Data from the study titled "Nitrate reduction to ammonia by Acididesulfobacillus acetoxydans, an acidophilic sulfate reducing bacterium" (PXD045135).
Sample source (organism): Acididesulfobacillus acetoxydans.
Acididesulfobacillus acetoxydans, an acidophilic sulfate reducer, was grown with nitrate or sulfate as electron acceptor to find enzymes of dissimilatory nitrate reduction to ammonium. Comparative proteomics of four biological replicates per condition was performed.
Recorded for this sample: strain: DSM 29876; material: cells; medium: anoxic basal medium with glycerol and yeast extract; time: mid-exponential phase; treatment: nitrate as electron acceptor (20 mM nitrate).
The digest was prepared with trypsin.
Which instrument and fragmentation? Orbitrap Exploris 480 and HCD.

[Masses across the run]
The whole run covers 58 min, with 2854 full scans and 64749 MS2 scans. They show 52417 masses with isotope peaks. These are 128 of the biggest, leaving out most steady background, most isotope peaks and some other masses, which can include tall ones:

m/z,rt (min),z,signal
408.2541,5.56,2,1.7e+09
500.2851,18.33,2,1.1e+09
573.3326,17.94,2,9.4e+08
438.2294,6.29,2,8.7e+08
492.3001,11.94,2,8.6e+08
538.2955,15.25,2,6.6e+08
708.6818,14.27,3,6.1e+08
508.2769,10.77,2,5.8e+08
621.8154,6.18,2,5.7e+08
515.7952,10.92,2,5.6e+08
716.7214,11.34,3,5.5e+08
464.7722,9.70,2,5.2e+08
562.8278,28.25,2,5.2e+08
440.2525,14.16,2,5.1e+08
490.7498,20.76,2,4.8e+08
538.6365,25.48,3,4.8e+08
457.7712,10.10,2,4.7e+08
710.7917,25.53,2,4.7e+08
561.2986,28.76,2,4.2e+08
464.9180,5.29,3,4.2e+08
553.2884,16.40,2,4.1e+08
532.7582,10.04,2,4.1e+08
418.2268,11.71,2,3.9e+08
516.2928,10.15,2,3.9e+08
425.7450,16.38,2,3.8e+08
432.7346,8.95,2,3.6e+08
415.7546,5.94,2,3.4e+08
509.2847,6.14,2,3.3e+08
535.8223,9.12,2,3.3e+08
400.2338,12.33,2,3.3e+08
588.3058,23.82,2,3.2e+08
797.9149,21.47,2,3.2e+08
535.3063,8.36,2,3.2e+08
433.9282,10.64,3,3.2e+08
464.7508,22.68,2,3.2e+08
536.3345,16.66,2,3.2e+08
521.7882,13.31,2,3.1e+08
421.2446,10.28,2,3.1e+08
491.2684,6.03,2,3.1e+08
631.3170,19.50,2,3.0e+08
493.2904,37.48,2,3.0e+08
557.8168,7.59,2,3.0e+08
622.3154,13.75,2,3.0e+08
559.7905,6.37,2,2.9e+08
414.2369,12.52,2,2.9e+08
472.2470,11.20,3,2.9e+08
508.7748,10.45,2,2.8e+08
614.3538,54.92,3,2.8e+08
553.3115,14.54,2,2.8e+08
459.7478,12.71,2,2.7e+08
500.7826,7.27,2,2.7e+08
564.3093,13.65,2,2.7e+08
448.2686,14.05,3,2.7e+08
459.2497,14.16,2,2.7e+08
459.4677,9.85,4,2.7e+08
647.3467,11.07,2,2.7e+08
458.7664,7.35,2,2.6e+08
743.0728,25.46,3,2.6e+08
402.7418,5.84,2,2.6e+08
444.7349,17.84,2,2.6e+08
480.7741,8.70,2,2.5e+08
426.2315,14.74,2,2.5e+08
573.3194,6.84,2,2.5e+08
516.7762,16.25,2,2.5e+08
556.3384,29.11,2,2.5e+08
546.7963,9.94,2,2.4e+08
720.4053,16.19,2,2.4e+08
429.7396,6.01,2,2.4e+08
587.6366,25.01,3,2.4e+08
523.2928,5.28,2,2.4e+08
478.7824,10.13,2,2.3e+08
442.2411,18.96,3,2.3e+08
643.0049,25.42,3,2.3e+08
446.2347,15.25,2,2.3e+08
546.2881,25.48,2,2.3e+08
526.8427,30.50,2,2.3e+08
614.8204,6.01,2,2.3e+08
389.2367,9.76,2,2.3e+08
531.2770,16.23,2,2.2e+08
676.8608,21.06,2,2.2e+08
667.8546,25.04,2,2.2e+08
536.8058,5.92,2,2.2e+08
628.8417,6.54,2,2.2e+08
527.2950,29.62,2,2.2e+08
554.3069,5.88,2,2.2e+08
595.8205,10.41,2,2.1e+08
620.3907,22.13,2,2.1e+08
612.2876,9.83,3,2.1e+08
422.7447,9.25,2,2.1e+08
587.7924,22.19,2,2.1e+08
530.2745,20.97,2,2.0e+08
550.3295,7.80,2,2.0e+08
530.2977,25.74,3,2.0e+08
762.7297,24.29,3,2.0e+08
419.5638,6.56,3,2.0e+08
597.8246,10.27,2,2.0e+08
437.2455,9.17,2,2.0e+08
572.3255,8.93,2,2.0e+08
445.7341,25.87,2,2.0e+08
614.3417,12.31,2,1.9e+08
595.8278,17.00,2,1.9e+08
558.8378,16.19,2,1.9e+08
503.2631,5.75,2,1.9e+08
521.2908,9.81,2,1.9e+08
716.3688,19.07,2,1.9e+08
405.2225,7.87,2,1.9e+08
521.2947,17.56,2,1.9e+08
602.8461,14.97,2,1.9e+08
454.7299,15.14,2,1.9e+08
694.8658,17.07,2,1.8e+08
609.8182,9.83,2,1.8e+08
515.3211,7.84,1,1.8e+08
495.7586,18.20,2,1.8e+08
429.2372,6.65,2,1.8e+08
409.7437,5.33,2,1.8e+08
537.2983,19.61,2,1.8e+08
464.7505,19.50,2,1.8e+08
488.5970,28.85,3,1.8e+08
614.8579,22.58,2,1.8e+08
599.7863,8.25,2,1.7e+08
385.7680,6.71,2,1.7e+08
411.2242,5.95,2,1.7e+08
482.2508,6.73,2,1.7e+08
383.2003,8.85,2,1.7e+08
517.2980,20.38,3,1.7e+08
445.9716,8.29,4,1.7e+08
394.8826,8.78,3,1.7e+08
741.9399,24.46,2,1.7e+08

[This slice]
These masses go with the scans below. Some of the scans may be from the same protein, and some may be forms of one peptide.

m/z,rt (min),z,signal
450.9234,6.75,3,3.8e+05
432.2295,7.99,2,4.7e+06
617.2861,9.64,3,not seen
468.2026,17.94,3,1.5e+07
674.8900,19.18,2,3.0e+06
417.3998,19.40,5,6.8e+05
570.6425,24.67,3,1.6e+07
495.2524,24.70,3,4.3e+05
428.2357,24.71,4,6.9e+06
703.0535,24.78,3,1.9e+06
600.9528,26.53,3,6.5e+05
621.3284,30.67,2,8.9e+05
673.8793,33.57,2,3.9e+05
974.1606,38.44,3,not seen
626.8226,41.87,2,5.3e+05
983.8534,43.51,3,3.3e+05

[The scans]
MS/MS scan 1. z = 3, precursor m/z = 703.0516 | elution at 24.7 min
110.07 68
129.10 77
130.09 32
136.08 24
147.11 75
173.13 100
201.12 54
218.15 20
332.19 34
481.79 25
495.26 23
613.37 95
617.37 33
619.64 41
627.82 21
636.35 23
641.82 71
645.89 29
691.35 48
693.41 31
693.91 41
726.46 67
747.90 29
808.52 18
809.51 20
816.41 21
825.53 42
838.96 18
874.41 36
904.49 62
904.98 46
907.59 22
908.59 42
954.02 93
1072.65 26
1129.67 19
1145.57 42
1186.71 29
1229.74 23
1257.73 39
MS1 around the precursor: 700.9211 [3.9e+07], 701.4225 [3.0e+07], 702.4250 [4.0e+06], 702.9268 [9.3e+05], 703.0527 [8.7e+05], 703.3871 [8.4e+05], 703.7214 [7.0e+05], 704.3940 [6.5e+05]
Fragment assignments: 147.11: y1 +K | 613.37: y6 | 726.46: y7 +L | 825.53: y8 +V | 481.79: y9++ +H | 617.37: y12++ +IGT | 838.96: y16++ | 904.49: y17++ +M | 954.02: y18++ +V | 636.35: y18+++ | 201.12: b2 +SI | 874.41: b8 | 1145.57: b11 +IGT | 641.82: b12++ +H | 691.35: b13++ +V | 747.90: b14++ +L | 129.10: y1-H2O | 130.09: y1-NH3 | 173.13: a2 | 110.07: imm(H)
Proposed peptide: SIVMDGRDIGTHVLPQAGLK, probability 90%

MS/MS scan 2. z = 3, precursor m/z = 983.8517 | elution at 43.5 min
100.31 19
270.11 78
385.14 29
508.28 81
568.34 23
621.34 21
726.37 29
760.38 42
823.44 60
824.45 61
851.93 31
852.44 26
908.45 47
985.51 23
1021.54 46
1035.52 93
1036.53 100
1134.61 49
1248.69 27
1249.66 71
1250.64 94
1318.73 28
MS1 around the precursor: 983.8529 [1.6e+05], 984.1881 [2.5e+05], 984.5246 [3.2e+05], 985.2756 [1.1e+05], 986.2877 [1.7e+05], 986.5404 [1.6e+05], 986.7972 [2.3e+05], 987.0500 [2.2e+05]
Fragment assignments: 508.28: y4 | 726.37: y6 +AF | 823.44: y7 +P | 1035.52: y9 +PD | 621.34: b6 | 908.45: b9 +SEA | 1021.54: b10 +L | 1134.61: b11 +L | 1249.66: b12 +D | 851.93: b17++ | 270.11: int(DPG) | 385.14: int(DPGD) | 824.45: y7 13C | 1036.53: y9 13C
Proposed peptide: EGIAHLSEALLDPGDIALVPDPAFPTYK, probability 90%

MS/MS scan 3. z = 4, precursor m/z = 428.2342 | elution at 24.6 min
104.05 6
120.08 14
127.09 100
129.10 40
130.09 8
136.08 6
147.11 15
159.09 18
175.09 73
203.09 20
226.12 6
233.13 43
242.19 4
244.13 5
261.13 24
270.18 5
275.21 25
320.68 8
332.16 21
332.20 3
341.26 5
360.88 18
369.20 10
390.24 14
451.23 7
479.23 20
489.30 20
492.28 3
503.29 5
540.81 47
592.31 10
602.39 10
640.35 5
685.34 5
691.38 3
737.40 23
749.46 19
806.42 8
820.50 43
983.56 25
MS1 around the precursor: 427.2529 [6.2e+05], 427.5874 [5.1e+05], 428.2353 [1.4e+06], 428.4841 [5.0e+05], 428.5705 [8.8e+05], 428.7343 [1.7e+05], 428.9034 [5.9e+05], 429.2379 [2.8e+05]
Fragment assignments: 147.11: y1 +K | 503.29: y5 | 640.35: y6 +H | 320.68: y6++ | 737.40: y7 +P | 369.20: y7++ | 685.34: y12++ | 341.26: b3 +VKL | 129.10: y1-H2O | 130.09: y1-NH3 | 120.08: imm(F) | 159.09: imm(W)
Proposed peptide: VKLPSDFWPHGEVAK, probability 90%

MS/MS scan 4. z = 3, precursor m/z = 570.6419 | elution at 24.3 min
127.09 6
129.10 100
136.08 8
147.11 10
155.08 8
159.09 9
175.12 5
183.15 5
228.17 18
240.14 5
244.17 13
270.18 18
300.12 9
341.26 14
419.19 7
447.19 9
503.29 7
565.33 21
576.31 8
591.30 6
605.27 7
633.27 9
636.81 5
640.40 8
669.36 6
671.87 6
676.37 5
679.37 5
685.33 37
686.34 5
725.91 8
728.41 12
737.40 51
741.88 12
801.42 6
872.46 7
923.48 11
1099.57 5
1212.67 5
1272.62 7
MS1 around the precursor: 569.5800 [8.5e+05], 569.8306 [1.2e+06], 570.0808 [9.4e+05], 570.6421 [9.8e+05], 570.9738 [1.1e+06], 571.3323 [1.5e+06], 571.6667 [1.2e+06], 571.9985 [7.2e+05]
Same neutral mass as scan 3, in a different charge state and at about the same time. Shared peaks include that scan's b3, y1, y5, y7 and y12++.
Fragment assignments: 147.11: y1 +K | 503.29: y5 | 737.40: y7 +PH | 923.48: y8 +W | 1272.62: y11 +SDF | 636.81: y11++ | 685.33: y12++ +P | 741.88: y13++ +L | 228.17: b2 +VK | 341.26: b3 +L | 129.10: y1-H2O | 300.12: int(PSD) | 447.19: int(PSDF) | 591.30: int(PHGEVA) | 633.27: int(PSDFW) | 159.09: imm(W)
Proposed peptide: VKLPSDFWPHGEVAK, probability 99%

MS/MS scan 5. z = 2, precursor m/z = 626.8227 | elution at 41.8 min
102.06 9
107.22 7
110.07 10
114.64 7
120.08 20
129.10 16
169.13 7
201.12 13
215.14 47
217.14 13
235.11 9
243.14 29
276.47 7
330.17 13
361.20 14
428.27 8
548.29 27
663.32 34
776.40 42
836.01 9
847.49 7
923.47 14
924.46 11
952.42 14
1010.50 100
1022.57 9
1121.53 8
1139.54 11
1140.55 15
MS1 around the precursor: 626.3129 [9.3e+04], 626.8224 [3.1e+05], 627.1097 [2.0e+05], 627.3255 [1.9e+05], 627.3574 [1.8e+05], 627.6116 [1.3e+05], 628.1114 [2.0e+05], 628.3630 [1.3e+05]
Fragment assignments: 548.29: y4 | 663.32: y5 +D | 776.40: y6 +L | 923.47: y7 +F | 1010.50: y8 +S | 1139.54: y9 +E | 243.14: b2 +LE | 330.17: b3 +S | 1121.53: y9-H2O | 215.14: a2 | 235.11: int(SF) | 102.06: imm(E) | 120.08: imm(F) | 1140.55: y9 13C
Proposed peptide: LESFLDMLRE, probability 99%

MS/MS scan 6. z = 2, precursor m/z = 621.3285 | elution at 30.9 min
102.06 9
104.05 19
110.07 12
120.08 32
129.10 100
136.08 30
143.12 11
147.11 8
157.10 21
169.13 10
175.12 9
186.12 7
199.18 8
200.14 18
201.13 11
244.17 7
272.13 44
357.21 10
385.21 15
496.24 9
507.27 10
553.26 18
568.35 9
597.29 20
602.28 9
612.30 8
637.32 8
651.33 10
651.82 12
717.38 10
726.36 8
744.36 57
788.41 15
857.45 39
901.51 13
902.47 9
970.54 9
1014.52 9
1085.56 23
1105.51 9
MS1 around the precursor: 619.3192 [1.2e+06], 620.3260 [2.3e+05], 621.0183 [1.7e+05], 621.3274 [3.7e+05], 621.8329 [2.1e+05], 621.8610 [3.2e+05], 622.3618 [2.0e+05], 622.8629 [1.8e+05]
Fragment assignments: 147.11: y1 +K | 496.24: y4 +EGY | 597.29: y5 +T | 744.36: y6 +F | 857.45: y7 +I | 970.54: y8 +L | 1085.56: y9 +D | 157.10: b2 +GV | 272.13: b3 +D | 385.21: b4 +L | 726.36: y6-H2O | 129.10: a2 | 357.21: a4 | 102.06: imm(E) | 120.08: imm(F) | 136.08: imm(Y)
Proposed peptide: GVDLIFTEGYK, probability 99%

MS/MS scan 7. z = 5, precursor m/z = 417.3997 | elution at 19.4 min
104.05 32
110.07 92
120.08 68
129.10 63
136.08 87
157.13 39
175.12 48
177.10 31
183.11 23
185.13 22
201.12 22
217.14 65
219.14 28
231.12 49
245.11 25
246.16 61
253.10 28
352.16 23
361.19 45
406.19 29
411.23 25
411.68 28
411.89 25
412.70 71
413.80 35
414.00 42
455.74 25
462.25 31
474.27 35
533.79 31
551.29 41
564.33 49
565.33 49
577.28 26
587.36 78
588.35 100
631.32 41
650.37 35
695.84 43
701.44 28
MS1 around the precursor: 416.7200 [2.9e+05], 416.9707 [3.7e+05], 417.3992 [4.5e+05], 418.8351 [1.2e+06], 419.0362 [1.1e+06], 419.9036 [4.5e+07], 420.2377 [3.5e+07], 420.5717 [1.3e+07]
Fragment assignments: 175.12: y1 +R | 361.19: y2 +W | 462.25: y3 +T | 577.28: y4 +D | 631.32: y10++ | 695.84: y11++ +E | 253.10: b2 +HD | 352.16: b3 +V | 245.11: b4++ +H | 411.68: b7++ +GFE | 413.80: prec-H2O^5 | 414.00: prec-NH3^5 | 104.05: imm(M) | 110.07: imm(H) | 120.08: imm(F)
Proposed peptide: HDVHGFEMDRPGKDTWR, probability 99%

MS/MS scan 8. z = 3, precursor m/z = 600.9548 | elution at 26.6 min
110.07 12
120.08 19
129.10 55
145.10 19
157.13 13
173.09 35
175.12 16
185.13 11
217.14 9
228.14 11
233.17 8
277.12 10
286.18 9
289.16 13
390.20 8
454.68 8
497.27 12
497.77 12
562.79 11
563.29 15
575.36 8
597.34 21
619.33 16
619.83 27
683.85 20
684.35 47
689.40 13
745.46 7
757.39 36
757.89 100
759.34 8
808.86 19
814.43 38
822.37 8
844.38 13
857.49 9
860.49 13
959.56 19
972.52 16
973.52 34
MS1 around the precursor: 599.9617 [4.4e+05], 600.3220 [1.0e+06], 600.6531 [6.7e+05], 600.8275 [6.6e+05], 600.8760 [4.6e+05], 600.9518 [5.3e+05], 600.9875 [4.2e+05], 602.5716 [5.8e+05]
Fragment assignments: 175.12: y1 +R | 289.16: y2 +N | 759.34: y13++ | 808.86: y14++ +V | 844.38: y15++ +A | 185.13: b2 +IA | 157.13: a2 | 120.08: imm(F)
Proposed peptide: IAVGDMAPDFTLKDNR with a potassium ion in place of a proton (+37.956 Da); the site is not settled, probability 40%

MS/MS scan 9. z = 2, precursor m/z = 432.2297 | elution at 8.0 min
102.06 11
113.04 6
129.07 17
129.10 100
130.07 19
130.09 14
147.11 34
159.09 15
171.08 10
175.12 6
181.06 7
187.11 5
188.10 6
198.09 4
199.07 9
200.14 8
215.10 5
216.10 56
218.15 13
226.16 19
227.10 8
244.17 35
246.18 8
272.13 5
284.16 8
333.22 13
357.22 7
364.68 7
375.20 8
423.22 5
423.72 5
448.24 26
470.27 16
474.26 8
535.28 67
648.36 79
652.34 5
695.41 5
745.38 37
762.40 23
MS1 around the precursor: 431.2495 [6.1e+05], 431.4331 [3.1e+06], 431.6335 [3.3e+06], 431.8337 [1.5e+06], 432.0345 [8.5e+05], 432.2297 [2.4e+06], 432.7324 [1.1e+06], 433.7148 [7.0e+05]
Fragment assignments: 147.11: y1 +K | 246.18: y2 +V | 333.22: y3 +S | 448.24: y4 +D | 535.28: y5 +S | 648.36: y6 +L | 762.40: y7 +N | 216.10: b2 +TN | 129.10: y1-H2O | 130.09: y1-NH3 | 745.38: y7-NH3 | 198.09: b2-H2O | 199.07: b2-NH3 | 188.10: a2 | 423.22: prec-H2O++ | 423.72: prec-NH3++ | 187.11: int(SV)
Proposed peptide: TNLSDSVK, probability 99%

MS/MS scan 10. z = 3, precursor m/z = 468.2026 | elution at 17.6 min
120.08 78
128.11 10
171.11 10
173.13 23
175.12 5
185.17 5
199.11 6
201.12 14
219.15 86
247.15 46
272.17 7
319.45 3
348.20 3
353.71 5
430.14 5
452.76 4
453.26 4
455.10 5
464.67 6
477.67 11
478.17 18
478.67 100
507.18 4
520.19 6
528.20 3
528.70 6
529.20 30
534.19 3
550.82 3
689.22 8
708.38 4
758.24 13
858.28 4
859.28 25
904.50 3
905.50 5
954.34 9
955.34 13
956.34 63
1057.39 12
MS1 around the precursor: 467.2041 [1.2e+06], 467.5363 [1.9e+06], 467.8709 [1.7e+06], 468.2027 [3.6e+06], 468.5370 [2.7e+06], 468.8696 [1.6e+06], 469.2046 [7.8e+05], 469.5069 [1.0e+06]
Fragment assignments: none
Proposed peptide: unknown

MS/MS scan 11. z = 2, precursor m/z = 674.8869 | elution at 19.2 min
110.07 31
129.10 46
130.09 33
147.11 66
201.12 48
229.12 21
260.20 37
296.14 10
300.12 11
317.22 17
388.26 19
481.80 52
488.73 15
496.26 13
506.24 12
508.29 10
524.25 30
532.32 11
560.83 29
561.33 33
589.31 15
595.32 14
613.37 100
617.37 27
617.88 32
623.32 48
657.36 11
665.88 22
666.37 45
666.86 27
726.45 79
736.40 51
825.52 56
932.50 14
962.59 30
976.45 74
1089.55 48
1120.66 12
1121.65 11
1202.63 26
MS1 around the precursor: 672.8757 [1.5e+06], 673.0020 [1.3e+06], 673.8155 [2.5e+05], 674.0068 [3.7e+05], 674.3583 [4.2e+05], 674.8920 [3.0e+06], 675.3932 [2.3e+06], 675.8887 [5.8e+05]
Against scan 1, this peptide measures about 758.37 Da lighter. Shared peaks include scan 1's y1, y6, y7, y8, y9++ and y12++.
Fragment assignments: 147.11: y1 +K | 260.20: y2 +L | 317.22: y3 +G | 388.26: y4 +A | 613.37: y6 +PQ | 726.45: y7 +L | 825.52: y8 +V | 962.59: y9 +H | 481.80: y9++ | 532.32: y10++ +T | 1120.66: y11 +G | 560.83: y11++ | 617.37: y12++ +I | 229.12: b2 +DI | 524.25: b5 +GTH | 623.32: b6 +V | 736.40: b7 +L | 129.10: y1-H2O | 130.09: y1-NH3 | 506.24: b5-H2O | 201.12: a2 | 496.26: a5 | 595.32: a6 | 665.88: prec-H2O++ | 666.37: prec-NH3++ | 296.14: int(GTH) | 110.07: imm(H) | 561.33: y11++ 13C | 617.88: y12++ 13C
Proposed peptide: DIGTHVLPQAGLK, probability 99%

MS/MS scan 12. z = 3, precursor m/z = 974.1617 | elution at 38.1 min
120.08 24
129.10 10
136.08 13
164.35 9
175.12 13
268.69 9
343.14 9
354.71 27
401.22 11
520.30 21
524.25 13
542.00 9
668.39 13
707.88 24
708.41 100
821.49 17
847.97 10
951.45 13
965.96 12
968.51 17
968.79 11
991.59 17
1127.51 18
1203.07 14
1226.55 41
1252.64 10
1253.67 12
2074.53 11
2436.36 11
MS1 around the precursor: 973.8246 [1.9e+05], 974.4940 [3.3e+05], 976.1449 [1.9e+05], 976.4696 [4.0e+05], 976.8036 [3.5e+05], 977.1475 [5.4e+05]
Fragment assignments: none
Proposed peptide: no confident match
Some peaks fit a peptide that may have been co-isolated: HLEGSPSQDFQPMNVNFGLLPPLPER, 3+, precursor 973.83. Ions: 175.12: y1 | 524.25: b5 | 708.41: y6 | 821.49: y7 | 991.59: y9 | 1226.55: b11

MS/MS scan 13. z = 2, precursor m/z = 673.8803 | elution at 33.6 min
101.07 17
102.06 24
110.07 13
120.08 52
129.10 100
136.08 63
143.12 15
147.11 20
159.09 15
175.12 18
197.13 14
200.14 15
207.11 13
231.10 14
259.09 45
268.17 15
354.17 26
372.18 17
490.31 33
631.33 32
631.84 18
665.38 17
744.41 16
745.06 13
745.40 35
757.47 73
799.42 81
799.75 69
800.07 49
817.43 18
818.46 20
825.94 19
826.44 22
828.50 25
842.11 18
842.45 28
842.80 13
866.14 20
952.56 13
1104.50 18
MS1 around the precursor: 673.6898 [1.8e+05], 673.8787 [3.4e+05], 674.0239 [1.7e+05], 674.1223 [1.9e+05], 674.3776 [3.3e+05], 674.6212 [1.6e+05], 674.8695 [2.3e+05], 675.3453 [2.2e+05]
Fragment assignments: 147.11: y1 +K | 490.31: y4 +PVF | 757.47: y7 +PVA | 828.50: y8 +A | 259.09: b2 +EE | 372.18: b3 +L | 129.10: y1-H2O | 354.17: b3-H2O | 102.06: a1 | 231.10: a2 | 665.38: prec-NH3++ | 120.08: imm(F)
Proposed peptide: EELFAPVAPVFK, probability 90%

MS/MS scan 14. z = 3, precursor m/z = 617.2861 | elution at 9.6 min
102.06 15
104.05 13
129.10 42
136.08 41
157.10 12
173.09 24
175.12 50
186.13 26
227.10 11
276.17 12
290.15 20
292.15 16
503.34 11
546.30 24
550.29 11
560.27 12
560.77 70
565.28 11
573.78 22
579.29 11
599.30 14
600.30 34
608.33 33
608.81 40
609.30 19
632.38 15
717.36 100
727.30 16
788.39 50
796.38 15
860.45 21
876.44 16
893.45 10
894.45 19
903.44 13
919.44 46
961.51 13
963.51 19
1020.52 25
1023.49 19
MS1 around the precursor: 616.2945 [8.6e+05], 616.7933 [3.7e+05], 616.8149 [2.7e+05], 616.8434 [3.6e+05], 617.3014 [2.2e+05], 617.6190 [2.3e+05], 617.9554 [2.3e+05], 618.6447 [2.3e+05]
Fragment assignments: none
Proposed peptide: not identified

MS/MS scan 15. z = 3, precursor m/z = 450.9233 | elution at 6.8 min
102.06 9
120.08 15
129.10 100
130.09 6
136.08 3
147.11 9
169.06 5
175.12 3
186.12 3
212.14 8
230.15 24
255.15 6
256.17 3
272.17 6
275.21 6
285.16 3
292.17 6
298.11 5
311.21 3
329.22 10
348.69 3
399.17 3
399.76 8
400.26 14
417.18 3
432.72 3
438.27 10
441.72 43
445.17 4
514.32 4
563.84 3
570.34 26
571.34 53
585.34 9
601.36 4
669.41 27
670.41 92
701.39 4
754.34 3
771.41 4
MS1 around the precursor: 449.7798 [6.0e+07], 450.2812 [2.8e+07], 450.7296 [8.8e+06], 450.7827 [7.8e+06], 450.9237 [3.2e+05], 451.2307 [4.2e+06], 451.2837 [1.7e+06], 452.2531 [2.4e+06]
Fragment assignments: none
Proposed peptide: no reliable match

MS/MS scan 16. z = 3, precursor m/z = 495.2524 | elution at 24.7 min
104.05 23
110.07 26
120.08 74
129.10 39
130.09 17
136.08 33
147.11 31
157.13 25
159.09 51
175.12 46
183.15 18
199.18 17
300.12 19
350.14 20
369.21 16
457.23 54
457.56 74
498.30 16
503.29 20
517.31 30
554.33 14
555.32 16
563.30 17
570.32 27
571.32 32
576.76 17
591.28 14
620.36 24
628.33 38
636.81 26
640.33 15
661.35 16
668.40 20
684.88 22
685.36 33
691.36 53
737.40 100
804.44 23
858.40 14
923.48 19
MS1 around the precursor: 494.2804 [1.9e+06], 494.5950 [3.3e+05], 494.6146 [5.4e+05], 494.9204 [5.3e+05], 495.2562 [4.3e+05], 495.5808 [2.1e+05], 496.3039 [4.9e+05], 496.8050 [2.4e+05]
Fragment assignments: 147.11: y1 +K | 503.29: y5 | 737.40: y7 +PH | 369.21: y7++ | 923.48: y8 +W | 636.81: y11++ +SDF | 457.23: y12+++ +P | 129.10: y1-H2O | 130.09: y1-NH3 | 183.15: a2 | 300.12: int(PSD) | 350.14: int(SDF) | 110.07: imm(H) | 120.08: imm(F) | 159.09: imm(W) | 457.56: y12+++ 13C
Proposed peptide: LPSDFWPHGEVAK isolated at M+1, probability 99%

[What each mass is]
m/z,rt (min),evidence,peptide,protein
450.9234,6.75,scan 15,not assigned,-
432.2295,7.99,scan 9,TNLSDSVK,Six-cysteine peptide SCIFF (A0A8S0XUV4)
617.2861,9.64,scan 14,not assigned,-
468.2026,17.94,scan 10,not assigned,-
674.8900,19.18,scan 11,DIGTHVLPQAGLK,cmk
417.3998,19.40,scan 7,HDVHGFEMDRPGKDTWR,Molybdopterin-guanine dinucleotide biosynthesis protein MobB (A0A8S0X706)
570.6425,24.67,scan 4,VKLPSDFWPHGEVAK,Alkyl hydroperoxide reductase subunit C-like protein (A0A8S0X5W7)
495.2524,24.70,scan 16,LPSDFWPHGEVAK isolated at M+1,Alkyl hydroperoxide reductase subunit C-like protein (A0A8S0X5W7)
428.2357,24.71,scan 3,VKLPSDFWPHGEVAK,Alkyl hydroperoxide reductase subunit C-like protein (A0A8S0X5W7)
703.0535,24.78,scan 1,SIVMDGRDIGTHVLPQAGLK,cmk
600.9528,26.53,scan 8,IAVGDMAPDFTLKDNR with a potassium ion in place of a proton (+37.956 Da); the site is not settled (only a guess),"Alkyl hydroperoxide reductase subunit C-like protein (A0A8S0X5W7), if the peptide is right"
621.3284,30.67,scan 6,GVDLIFTEGYK,Molybdopterin-guanine dinucleotide biosynthesis protein MobB (A0A8S0X706)
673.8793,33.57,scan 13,EELFAPVAPVFK,Aldehyde dehydrogenase family (A0A8S0WA14)
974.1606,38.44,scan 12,not assigned,-
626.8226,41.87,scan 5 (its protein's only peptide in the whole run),LESFLDMLRE,"2-hydroxyglutaryl-CoA dehydratase, D-component protein (A0A8S0WVD0) (rests on one peptide)"
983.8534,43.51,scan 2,EGIAHLSEALLDPGDIALVPDPAFPTYK,Aminotransferase class I and II (A0A8S0WXN3)

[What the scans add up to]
- Scans 1 and 11: 2 peptides of Cytidylate kinase (cmk, A0A8S0WPN0). These scans cover residues 129-148 of its 229 residues.
- Scans 3, 4 and 16: 2 peptides of Alkyl hydroperoxide reductase subunit C-like protein (DEACI_2632, A0A8S0X5W7). These scans cover residues 91-105 of its 154 residues. Scan 8 may belong here too.
- Scans 6 and 7: 2 peptides of Molybdopterin-guanine dinucleotide biosynthesis protein MobB (DEACI_0232, A0A8S0X706). These scans cover residues 50-66 and 104-114 of its 178 residues.